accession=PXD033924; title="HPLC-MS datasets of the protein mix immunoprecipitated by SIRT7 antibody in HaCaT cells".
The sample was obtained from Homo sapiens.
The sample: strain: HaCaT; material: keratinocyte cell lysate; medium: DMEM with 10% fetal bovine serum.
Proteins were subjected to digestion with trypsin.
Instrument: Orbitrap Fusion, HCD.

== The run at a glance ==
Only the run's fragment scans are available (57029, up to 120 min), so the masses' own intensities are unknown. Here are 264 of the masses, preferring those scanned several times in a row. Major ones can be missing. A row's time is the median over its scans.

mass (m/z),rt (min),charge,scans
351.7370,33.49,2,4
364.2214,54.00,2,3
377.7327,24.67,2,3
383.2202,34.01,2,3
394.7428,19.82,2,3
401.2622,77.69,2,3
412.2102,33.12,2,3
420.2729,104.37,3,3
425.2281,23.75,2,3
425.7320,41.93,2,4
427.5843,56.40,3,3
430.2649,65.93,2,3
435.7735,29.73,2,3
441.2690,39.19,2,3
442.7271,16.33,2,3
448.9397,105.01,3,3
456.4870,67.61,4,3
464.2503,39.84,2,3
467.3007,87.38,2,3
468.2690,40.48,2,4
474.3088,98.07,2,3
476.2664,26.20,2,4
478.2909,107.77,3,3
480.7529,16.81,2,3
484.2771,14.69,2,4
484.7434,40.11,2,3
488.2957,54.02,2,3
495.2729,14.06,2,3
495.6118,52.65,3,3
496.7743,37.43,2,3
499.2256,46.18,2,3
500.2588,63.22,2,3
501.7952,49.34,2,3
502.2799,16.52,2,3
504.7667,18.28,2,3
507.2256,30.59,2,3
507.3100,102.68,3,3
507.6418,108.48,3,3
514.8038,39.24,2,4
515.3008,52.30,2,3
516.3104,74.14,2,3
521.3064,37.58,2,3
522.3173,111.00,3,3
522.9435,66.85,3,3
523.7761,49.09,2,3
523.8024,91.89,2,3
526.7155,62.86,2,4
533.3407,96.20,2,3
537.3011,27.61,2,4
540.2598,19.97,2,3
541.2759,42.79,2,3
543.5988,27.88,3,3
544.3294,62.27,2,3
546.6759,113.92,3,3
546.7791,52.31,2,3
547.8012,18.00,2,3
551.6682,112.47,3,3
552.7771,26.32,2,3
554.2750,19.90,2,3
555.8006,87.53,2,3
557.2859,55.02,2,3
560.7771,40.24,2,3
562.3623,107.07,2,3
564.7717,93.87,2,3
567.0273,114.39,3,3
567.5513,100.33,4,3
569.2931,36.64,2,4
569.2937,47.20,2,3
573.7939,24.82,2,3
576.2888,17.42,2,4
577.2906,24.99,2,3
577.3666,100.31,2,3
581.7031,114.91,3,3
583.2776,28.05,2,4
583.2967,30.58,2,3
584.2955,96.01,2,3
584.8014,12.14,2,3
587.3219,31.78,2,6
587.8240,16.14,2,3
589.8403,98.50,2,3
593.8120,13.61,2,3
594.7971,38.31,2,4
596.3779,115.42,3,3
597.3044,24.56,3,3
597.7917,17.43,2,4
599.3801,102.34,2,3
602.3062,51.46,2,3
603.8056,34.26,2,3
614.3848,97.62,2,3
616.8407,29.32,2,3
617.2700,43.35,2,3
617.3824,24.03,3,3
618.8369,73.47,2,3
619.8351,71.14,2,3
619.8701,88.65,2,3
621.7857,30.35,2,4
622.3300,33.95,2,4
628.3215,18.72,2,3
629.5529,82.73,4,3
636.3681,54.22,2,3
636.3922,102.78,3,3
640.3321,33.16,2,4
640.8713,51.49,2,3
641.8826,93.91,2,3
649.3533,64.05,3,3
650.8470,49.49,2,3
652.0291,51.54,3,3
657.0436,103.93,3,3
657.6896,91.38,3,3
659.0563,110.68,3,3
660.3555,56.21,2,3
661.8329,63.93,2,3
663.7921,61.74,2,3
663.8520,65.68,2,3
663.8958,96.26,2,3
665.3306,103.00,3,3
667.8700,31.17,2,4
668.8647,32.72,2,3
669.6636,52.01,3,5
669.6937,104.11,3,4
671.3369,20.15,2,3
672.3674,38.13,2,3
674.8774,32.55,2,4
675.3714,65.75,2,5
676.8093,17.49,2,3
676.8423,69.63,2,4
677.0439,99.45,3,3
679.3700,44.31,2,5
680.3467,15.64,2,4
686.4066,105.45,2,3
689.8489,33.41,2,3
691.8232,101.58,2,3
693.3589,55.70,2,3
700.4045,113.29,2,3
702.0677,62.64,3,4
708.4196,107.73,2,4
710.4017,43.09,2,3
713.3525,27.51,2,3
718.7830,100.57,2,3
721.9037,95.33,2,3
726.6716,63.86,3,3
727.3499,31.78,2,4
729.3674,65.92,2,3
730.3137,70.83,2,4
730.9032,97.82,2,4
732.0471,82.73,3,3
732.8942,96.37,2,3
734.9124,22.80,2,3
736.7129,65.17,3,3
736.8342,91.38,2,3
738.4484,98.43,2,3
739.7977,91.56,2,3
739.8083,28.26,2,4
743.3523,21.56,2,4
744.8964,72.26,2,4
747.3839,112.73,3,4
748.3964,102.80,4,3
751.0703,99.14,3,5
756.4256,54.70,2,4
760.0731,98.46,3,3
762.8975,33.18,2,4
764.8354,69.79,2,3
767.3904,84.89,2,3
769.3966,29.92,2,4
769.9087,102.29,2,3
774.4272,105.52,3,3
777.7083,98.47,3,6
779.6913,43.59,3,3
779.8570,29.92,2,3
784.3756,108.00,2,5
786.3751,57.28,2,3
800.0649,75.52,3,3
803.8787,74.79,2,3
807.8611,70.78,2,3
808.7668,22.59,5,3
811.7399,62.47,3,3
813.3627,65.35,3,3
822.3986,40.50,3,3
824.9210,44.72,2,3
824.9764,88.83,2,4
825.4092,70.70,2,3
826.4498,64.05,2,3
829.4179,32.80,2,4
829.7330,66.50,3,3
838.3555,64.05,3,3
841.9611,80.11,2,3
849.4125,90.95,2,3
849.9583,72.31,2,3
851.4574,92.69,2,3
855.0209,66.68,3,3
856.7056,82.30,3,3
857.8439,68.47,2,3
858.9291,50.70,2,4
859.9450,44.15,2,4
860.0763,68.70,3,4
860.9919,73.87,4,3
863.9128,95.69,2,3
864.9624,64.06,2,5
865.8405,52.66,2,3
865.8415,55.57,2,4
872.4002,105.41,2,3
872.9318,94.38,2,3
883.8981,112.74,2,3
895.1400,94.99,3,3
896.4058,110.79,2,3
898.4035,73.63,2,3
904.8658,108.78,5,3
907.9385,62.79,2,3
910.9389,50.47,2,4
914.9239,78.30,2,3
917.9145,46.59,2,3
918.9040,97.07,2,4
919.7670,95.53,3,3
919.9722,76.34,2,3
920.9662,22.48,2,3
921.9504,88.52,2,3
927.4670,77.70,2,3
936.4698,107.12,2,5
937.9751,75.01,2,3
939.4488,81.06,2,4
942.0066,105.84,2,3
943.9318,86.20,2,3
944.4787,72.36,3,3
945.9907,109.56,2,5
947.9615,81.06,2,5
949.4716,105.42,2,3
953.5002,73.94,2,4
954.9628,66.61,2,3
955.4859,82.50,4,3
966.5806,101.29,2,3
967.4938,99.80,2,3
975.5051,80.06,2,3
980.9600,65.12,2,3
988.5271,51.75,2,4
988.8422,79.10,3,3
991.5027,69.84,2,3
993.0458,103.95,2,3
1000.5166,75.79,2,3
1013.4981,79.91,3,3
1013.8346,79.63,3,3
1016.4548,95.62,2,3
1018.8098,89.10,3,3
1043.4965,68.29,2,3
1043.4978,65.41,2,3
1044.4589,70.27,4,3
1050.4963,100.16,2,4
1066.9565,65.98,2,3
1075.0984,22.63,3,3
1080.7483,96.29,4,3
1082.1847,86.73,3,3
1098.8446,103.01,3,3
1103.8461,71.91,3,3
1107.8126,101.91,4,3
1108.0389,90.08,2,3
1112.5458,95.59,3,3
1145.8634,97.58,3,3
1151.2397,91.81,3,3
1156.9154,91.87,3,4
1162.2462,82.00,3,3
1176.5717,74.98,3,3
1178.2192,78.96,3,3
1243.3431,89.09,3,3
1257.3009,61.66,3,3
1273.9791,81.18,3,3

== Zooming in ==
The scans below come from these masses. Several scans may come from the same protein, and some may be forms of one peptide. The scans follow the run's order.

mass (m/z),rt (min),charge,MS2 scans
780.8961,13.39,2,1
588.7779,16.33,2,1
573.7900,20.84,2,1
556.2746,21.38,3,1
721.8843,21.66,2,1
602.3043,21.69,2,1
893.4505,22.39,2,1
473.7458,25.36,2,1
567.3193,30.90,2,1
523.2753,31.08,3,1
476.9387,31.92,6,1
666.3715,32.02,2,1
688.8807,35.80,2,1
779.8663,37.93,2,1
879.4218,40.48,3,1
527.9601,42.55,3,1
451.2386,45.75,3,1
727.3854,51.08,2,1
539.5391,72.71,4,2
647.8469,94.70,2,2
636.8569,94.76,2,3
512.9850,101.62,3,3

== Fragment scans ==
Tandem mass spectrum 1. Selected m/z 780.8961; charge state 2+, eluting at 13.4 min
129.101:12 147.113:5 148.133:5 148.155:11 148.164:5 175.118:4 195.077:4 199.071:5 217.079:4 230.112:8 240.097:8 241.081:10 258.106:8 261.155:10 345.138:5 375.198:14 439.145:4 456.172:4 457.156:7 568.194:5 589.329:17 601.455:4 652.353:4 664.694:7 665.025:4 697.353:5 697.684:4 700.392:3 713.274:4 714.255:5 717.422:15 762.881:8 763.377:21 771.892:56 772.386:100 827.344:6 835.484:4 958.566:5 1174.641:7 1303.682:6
Peak assignments:
147.11  y_1
261.16  y_2
375.20  y_3
589.33  y_5
717.42  y_6
958.57  y_8
1174.64  y_10
1303.68  y_11
258.11  b_2
129.10  y_1-H2O
700.39  y_6-NH3
240.10  b_2-H2O
241.08  b_2-NH3
456.17  b_4-H2O
457.16  b_4-NH3
713.27  b_6-H2O
714.26  b_6-NH3
827.34  b_7-NH3
230.11  a_2
771.89  precursor-H2O++
772.39  precursor-NH3++
345.14  SEQ internal
Candidate: QEESEQIKTLNNK - 99%

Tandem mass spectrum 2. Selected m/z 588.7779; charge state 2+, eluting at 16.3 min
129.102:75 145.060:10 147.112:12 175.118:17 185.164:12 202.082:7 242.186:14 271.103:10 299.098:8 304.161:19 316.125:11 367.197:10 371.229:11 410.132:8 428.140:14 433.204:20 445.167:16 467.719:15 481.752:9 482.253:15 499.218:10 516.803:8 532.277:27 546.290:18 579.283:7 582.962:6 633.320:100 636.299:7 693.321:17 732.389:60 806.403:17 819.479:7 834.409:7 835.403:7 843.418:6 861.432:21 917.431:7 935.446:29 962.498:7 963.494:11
Peak assignments:
175.12  y_1
304.16  y_2
433.20  y_3
546.29  y_4
633.32  y_5
732.39  y_6
861.43  y_7
145.06  b_2
202.08  b_3
316.13  b_4
445.17  b_5
843.42  y_7-H2O
299.10  b_4-NH3
428.14  b_5-NH3
Candidate: SGGNEVSIEER - 99%
Apparently also in the isolation window: IKELGGPDYGK, 2+, precursor 588.82. Ions: y_1 147.11, b_2 242.19, y_3 367.20, b_3 371.23, y_6 636.30, y_7 693.32, y_8 806.40, y_9 935.45

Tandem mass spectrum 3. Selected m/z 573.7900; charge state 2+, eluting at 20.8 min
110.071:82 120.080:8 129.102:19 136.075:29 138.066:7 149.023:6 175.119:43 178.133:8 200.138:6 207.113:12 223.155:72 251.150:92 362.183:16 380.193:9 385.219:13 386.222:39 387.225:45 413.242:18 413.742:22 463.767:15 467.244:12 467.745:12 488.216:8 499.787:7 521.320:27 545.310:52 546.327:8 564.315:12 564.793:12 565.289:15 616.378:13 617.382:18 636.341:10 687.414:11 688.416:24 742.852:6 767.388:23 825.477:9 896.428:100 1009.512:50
Peak assignments:
175.12  y_1
521.32  y_4
636.34  y_5
767.39  y_6
896.43  y_7
1009.51  y_8
251.15  b_2
380.19  b_3
362.18  b_3-H2O
223.16  a_2
110.07  imm H
120.08  imm F
Candidate: HLEMDAFKR - 99%

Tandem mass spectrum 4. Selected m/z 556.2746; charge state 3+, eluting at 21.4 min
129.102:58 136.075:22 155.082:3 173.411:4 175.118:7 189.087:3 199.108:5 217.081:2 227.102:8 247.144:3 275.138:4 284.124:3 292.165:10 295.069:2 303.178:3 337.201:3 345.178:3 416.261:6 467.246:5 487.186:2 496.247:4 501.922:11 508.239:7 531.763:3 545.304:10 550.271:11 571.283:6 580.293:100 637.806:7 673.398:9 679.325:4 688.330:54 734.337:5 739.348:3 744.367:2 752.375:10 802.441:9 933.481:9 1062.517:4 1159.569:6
Peak assignments:
175.12  y_1
303.18  y_2
416.26  y_3
545.30  y_4
673.40  y_5
337.20  y_5++
802.44  y_6
933.48  y_7
467.25  y_7++
1062.52  y_8
531.76  y_8++
1159.57  y_9
580.29  y_9++
637.81  y_10++
688.33  y_11++
752.38  y_12++
501.92  y_12+++
292.17  b_2
508.24  b_4
734.34  b_6
571.28  y_9-H2O++
679.33  y_11-H2O++
275.14  b_2-NH3
550.27  precursor-H2O+++
189.09  TD-CO internal
199.11  PE-CO internal
217.08  TD internal
227.10  PE internal
345.18  KTD internal
487.19  PEME internal
136.08  imm Y
Candidate: YKTDPEMEKELQR - 99%

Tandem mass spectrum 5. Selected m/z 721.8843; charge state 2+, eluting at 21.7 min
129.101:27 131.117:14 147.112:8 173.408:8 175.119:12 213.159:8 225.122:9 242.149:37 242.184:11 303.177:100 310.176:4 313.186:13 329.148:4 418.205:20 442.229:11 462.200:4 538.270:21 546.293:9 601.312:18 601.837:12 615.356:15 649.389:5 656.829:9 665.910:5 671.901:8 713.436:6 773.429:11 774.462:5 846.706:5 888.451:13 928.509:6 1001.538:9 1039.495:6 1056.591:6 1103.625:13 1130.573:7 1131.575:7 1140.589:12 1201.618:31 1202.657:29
Peak assignments:
175.12  y_1
303.18  y_2
418.21  y_3
546.29  y_4
773.43  y_6
888.45  y_7
1001.54  y_8
1130.57  y_9
1201.62  y_10
601.31  y_10++
242.15  b_2
313.19  b_3
442.23  b_4
1140.59  b_10
656.83  y_11-NH3++
225.12  b_2-NH3
242.18  IK internal
329.15  QAE internal
1131.58  y_9 M+1
Candidate: LQAEIDNIKN[Deamidated]QR - 99%

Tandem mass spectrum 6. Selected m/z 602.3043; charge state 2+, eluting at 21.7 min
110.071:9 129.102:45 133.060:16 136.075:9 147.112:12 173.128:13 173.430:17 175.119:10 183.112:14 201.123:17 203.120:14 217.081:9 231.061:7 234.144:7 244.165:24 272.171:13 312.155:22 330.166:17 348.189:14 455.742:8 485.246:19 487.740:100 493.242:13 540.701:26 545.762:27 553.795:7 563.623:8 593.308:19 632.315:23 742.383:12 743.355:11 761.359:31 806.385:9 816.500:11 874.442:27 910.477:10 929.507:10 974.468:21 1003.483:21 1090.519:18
Peak assignments:
147.11  y_1
234.14  y_2
348.19  y_3
485.25  y_4
632.32  y_5
761.36  y_6
874.44  y_7
1003.48  y_8
1090.52  y_9
545.76  y_9++
201.12  b_2
330.17  b_3
129.10  y_1-H2O
493.24  y_8-H2O++
183.11  b_2-H2O
312.16  b_3-H2O
173.13  a_2
217.08  SE internal
110.07  imm H
Candidate: LSELEFHNSK - 99%

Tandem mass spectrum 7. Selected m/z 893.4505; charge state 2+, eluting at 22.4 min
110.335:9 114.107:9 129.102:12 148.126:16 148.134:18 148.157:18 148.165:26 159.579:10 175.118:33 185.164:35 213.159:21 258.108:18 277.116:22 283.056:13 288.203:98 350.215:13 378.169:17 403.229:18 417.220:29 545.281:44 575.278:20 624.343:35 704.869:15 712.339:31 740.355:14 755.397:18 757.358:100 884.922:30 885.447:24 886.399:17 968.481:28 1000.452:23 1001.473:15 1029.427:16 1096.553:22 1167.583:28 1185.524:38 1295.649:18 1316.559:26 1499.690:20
Peak assignments:
175.12  y_1
288.20  y_2
403.23  y_3
575.28  y_5
712.34  y_6
968.48  y_9
1096.55  y_10
1167.58  y_11
1295.65  y_12
704.87  y_13++
755.40  y_14++
277.12  b_2
378.17  b_3
884.92  precursor-NH3++
Candidate: FETLQAQAGKHGDDLR - 99%
Apparently also in the isolation window: LVAGEMGQNEPDQGGQR, 2+, precursor 893.41. Ions: b_2 213.16, y_4 417.22, y_5 545.28, y_7 757.36, y_8 886.40, y_11 1185.52, y_12 1316.56

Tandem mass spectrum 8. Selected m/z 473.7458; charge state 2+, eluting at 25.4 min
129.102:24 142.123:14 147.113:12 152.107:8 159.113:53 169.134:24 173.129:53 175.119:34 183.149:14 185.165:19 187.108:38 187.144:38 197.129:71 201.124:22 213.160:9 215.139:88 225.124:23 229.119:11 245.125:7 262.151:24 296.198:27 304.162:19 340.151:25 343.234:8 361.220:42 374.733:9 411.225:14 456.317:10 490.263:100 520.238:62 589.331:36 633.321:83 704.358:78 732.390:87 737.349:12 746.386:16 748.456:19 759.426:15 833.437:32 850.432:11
Peak assignments:
175.12  y_1
262.15  y_2
361.22  y_3
490.26  y_4
589.33  y_5
704.36  y_6
245.13  y_2-NH3
225.12  b_2-H2O
340.15  b_3-H2O
215.14  a_2
Candidate: ELDVEVSR - 99%
Apparently also in the isolation window: LTVLSEER, 2+, precursor 473.76. Ions: y_2 304.16, y_4 520.24, y_5 633.32, y_6 732.39, y_7 833.44

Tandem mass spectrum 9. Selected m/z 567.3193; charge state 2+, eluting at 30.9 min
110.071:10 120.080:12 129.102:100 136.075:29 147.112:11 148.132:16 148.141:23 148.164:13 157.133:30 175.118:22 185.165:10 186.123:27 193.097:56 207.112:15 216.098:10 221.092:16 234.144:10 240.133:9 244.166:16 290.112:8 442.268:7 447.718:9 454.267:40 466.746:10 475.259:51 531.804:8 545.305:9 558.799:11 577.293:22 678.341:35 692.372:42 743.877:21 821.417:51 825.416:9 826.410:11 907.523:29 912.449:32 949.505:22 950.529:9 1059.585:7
Peak assignments:
175.12  y_1
545.31  y_4
692.37  y_5
821.42  y_6
949.51  y_7
475.26  y_7++
531.80  y_8++
442.27  b_4
466.75  y_7-NH3++
157.13  a_2
558.80  precursor-NH3++
120.08  imm F
Candidate: ALKEFEQLR - 99%
Apparently also in the isolation window: GYSFTTTAER, 2+, precursor 566.77. Ions: b_2 221.09, y_5 577.29, y_6 678.34, y_7 825.42, y_8 912.45

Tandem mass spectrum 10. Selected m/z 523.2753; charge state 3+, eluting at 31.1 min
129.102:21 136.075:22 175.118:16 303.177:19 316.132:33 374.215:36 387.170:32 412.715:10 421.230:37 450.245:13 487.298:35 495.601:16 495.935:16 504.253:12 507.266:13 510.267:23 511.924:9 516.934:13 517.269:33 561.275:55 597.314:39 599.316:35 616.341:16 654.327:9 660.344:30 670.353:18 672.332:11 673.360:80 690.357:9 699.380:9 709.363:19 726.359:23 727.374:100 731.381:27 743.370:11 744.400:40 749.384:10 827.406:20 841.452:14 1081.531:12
Peak assignments:
175.12  y_1
303.18  y_3
374.22  y_4
487.30  y_5
616.34  y_6
673.36  y_7
744.40  y_8
841.45  y_9
421.23  y_9++
599.32  b_5
670.35  b_6
727.37  b_7
412.72  b_8++
1081.53  b_11
709.36  b_7-H2O
699.38  a_7
517.27  precursor-H2O+++
Candidate: RLEAEAGPAGELAGAR - 99%

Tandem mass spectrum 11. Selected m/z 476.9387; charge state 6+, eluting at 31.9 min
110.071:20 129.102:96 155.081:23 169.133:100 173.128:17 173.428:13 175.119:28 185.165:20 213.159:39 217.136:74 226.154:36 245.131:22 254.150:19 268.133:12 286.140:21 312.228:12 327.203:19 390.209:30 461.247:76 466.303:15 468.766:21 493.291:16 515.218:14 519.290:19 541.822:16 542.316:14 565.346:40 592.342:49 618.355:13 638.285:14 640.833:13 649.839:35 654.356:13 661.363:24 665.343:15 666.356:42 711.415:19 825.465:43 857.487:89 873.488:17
Peak assignments:
175.12  y_1
519.29  y_4
618.36  y_5
649.84  y_11++
213.16  b_2
312.23  b_3
466.30  b_5
640.83  y_11-H2O++
185.17  a_2
110.07  imm H
Candidate: VLVPGIPGHHAAIKPAPPQTEQVESKR - 90%
Apparently also in the isolation window: LMTPKPVSIATNR, 3+, precursor 476.61. Ions: b_2 245.13, y_3 390.21, y_4 461.25, y_6 661.36, y_8 857.49

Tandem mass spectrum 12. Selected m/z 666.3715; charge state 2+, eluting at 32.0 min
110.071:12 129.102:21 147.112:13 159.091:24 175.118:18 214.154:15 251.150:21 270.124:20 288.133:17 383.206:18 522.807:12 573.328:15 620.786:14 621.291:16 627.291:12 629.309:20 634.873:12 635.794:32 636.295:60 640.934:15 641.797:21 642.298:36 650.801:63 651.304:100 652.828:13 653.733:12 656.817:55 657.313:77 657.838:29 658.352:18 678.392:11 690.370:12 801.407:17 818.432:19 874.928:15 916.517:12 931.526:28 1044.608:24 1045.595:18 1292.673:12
Peak assignments:
147.11  y_1
690.37  y_6
818.43  y_7
931.53  y_8
1044.61  y_9
522.81  y_9++
573.33  y_10++
288.13  b_2
129.10  y_1-H2O
801.41  y_7-NH3
270.12  b_2-H2O
383.21  b_3-H2O
159.09  imm W
Candidate: WTLLQEQKSAK - 99%

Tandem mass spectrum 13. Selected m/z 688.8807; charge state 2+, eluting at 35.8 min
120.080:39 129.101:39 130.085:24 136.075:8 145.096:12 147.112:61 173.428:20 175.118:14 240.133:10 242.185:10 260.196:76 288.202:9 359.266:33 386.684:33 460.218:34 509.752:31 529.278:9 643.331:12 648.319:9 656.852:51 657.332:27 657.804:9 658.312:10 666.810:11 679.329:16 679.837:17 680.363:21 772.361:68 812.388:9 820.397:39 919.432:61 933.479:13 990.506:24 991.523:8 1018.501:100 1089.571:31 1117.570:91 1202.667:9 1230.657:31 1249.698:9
Peak assignments:
147.11  y_1
260.20  y_2
359.27  y_3
529.28  b_5
772.36  b_7
386.68  b_7++
919.43  b_8
460.22  b_8++
1018.50  b_9
509.75  b_9++
1117.57  b_10
1230.66  b_11
129.10  y_1-H2O
130.09  y_1-NH3
242.19  y_2-H2O
990.51  a_9
1089.57  a_10
680.36  precursor-NH3++
120.08  imm F
Candidate: RTAAENEFVVLK - 99%

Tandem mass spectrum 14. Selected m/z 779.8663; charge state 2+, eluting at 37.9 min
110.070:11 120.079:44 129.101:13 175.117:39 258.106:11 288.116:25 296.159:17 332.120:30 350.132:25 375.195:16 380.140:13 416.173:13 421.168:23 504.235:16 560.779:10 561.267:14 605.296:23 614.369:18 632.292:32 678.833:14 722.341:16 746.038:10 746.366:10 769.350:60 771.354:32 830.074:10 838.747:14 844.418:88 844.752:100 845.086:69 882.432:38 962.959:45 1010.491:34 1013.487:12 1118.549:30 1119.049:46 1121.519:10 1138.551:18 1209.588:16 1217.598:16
Peak assignments:
175.12  y_1
375.20  y_3
504.24  y_4
632.29  y_5
769.35  y_6
882.43  y_7
1010.49  y_8
1138.55  y_9
1209.59  y_10
605.30  y_10++
678.83  y_11++
722.34  y_12++
350.13  b_3
421.17  b_4
1121.52  y_9-NH3
560.78  y_9-H2O++
561.27  y_9-NH3++
332.12  b_3-H2O
258.11  QE internal
110.07  imm H
120.08  imm F
Candidate: DSFAQQLHQEAER - 99%

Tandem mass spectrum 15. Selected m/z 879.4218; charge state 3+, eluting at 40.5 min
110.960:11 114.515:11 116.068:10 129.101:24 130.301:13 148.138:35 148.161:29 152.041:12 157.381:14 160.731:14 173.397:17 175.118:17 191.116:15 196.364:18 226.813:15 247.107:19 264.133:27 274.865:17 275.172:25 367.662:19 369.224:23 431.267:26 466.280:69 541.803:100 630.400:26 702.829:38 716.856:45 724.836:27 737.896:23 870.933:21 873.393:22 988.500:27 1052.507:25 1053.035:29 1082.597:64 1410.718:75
Peak assignments: no assignments
Candidate: unidentified

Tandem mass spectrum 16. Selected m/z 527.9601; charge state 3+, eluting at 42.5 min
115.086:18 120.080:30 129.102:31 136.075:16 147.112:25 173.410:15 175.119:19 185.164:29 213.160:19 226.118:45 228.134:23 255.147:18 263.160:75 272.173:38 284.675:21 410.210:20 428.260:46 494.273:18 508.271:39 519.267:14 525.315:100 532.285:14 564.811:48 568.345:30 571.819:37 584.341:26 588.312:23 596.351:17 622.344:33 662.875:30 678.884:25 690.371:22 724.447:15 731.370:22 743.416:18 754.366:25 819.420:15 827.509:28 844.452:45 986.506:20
Peak assignments:
175.12  y_1
272.17  y_2
428.26  y_4
525.32  y_5
263.16  y_5++
596.35  y_6
584.34  b_5
986.51  b_9
255.15  y_2-NH3
226.12  APG internal
Candidate: KILNDLSSDAPGVPR - 90%

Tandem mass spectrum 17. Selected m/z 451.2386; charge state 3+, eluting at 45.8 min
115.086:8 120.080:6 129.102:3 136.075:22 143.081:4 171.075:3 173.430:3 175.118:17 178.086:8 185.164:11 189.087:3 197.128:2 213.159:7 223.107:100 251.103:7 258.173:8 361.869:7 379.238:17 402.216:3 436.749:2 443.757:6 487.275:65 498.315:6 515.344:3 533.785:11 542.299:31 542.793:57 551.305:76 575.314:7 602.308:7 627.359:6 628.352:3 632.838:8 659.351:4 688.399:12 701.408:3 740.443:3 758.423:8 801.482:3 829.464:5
Peak assignments:
175.12  y_1
515.34  y_4
258.17  y_4++
379.24  y_6++
443.76  y_7++
487.28  y_8++
551.31  y_9++
632.84  y_10++
251.10  b_2
498.32  y_4-NH3
627.36  y_5-NH3
740.44  y_6-NH3
542.30  y_9-H2O++
542.79  y_9-NH3++
223.11  a_2
136.08  imm Y
Candidate: SYQSELEALRR - 99%

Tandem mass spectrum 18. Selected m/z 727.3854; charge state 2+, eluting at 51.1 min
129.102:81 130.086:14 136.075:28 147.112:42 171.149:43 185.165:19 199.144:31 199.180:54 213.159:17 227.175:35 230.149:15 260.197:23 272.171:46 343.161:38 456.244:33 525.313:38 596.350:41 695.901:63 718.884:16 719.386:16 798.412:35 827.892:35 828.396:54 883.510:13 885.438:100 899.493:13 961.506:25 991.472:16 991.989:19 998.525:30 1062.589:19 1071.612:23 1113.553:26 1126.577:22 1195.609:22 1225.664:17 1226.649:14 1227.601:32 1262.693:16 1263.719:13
Relative to scan 16, the neutral mass is about 128.10 Da lighter. Recurring here: scan 16's y_2, y_5 and y_6. Moved by the same mass: scan 16's b_5 to 456.24 (b_4 here).
Peak assignments:
272.17  y_2
525.31  y_5
596.35  y_6
798.41  y_8
885.44  y_9
998.53  y_10
1113.55  y_11
1227.60  y_12
227.18  b_2
456.24  b_4
199.18  a_2
343.16  LND internal
Candidate: ILNDLSSDAPGVPR - 99%

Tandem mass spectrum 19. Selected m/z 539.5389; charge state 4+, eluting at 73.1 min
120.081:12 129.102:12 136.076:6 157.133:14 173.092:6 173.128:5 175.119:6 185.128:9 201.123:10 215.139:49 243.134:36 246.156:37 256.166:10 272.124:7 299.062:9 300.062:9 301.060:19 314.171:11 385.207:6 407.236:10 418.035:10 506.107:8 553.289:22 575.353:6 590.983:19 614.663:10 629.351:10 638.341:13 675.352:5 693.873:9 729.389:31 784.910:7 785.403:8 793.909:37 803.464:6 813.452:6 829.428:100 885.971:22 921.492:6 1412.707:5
Peak assignments:
175.12  y_1
246.16  y_2
629.35  y_11++
693.87  y_12++
729.39  y_13++
793.91  y_14++
829.43  y_15++
553.29  y_15+++
885.97  y_16++
590.98  y_16+++
921.49  y_17++
614.66  y_17+++
638.34  y_18+++
243.13  b_2
314.17  b_3
385.21  b_4
784.91  y_14-H2O++
785.40  y_14-NH3++
215.14  a_2
157.13  AI-CO internal
185.13  AI internal
256.17  AAI internal
272.12  EAA internal
Candidate: LEAAIAEAEERGELALKDAR - 99%

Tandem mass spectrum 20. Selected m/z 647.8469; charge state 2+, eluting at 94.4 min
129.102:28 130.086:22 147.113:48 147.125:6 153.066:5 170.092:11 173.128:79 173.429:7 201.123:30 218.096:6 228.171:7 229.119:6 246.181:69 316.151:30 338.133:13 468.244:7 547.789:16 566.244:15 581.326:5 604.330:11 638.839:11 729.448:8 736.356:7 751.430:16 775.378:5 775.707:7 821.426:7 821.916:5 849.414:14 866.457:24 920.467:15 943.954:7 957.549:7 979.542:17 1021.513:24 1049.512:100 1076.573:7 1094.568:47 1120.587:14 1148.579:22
Peak assignments:
147.11  y_1
246.18  y_2
729.45  y_7
866.46  y_8
979.54  y_9
1094.57  y_10
547.79  y_10++
604.33  y_11++
201.12  b_2
316.15  b_3
566.24  b_5
736.36  b_7
920.47  b_9
1049.51  b_10
1148.58  b_11
129.10  y_1-H2O
130.09  y_1-NH3
228.17  y_2-H2O
173.13  a_2
1021.51  a_10
1120.59  a_11
638.84  precursor-H2O++
229.12  LD internal
Candidate: SLDLDGIIAEVK, carrying a sodium ion in place of a proton (+21.982 Da) at an undetermined site - 90%

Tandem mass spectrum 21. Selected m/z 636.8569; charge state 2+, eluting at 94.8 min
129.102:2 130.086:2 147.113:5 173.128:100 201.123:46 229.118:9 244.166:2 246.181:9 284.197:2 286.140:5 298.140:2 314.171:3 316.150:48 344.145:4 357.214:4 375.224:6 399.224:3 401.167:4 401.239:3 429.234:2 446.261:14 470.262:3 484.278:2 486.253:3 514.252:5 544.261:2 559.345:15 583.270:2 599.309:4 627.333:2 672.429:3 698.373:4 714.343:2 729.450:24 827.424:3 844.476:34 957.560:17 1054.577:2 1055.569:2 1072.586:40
Compared with scan 20, this peptide measures about 21.98 Da lighter. Recurring here: that scan's b_2, b_3, y_1, y_2 and y_7. Moved by the same mass: scan 20's b_5 to 544.26, y_8 to 844.48, y_9 to 957.56, y_10 to 1072.59.
Peak assignments:
147.11  y_1
246.18  y_2
375.22  y_3
446.26  y_4
559.35  y_5
672.43  y_6
729.45  y_7
844.48  y_8
957.56  y_9
1072.59  y_10
201.12  b_2
316.15  b_3
429.23  b_4
544.26  b_5
129.10  y_1-H2O
130.09  y_1-NH3
357.21  y_3-H2O
1054.58  y_10-H2O
1055.57  y_10-NH3
298.14  b_3-H2O
583.27  b_6-H2O
173.13  a_2
401.24  a_4
229.12  LD internal
284.20  GII internal
286.14  LDG internal
314.17  IAE internal
344.15  DLD internal
399.22  LDGI internal
401.17  DLDG internal
Candidate: SLDLDGIIAEVK - 99%

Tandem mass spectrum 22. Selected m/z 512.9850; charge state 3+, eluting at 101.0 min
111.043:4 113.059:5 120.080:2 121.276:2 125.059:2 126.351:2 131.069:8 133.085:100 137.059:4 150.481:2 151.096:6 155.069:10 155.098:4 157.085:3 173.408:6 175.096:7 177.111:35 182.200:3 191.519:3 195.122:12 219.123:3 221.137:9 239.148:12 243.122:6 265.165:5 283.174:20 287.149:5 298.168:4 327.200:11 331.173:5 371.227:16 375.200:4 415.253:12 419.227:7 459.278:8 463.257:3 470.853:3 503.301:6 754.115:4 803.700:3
Peak assignments: no assignments
Candidate: no peptide assigned

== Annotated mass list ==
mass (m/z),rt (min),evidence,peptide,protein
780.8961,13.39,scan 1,QEESEQIKTLNNK,KRT7 (or a close relative)
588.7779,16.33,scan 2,SGGNEVSIEER,WDR43
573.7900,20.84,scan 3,HLEMDAFKR,FAM83H
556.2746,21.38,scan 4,YKTDPEMEKELQR,PPL
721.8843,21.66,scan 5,LQAEIDNIKN[Deamidated]QR,KRT7 (or a close relative)
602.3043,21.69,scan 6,LSELEFHNSK,PPL
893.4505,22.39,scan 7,FETLQAQAGKHGDDLR,KRT7 (or a close relative)
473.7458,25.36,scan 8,ELDVEVSR,PPL
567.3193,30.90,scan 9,ALKEFEQLR,UTP14A
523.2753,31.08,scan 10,RLEAEAGPAGELAGAR,FAM83H
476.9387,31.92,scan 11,VLVPGIPGHHAAIKPAPPQTEQVESKR,WDR43
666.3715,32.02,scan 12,WTLLQEQKSAK,KRT7 (or a close relative)
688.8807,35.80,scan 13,RTAAENEFVVLK,KRT7 (or a close relative)
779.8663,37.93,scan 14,DSFAQQLHQEAER,FAM83H
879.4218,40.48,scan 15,unknown,-
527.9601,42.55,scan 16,KILNDLSSDAPGVPR,CREB1
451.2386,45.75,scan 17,SYQSELEALRR,PPL
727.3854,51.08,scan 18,ILNDLSSDAPGVPR,CREB1
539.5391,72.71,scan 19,LEAAIAEAEERGELALKDAR,KRT7 (or a close relative)
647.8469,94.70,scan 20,"SLDLDGIIAEVK and a sodium ion in place of a proton (+21.982 Da), position not fixed by the fragments",KRT7 (or a close relative)
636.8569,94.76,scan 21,SLDLDGIIAEVK,KRT7 (or a close relative)
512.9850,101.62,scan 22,unknown,-

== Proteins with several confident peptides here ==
- Scans 1, 5, 7, 12, 13, 19, 20 and 21: 7 peptides of Keratin, type II cytoskeletal 7 (KRT7, P08729). These scans cover residues 89-101, 123-133, 187-198, 254-265, 287-302, 318-329 and 332-351 of its 469 residues. 1 of the peptides could also come from a close relative.
- Scans 2 and 11: 2 peptides of WD repeat-containing protein 43 (WDR43, Q15061). These scans cover residues 403-429 and 431-441 of its 677 residues.
- Scans 3, 10 and 14: 3 peptides of Protein FAM83H (FAM83H, Q6ZRV2). These scans cover residues 379-394, 401-409 and 795-807 of its 1179 residues.
- Scans 4, 6, 8 and 17: 4 peptides of Periplakin (PPL, O60437). These scans cover residues 1211-1221, 1238-1250, 1532-1539 and 1544-1553 of its 1756 residues.
- Scans 16 and 18: 2 peptides of Cyclic AMP-responsive element-binding protein 1 (CREB1, P16220). These scans cover residues 122-136 of its 327 residues.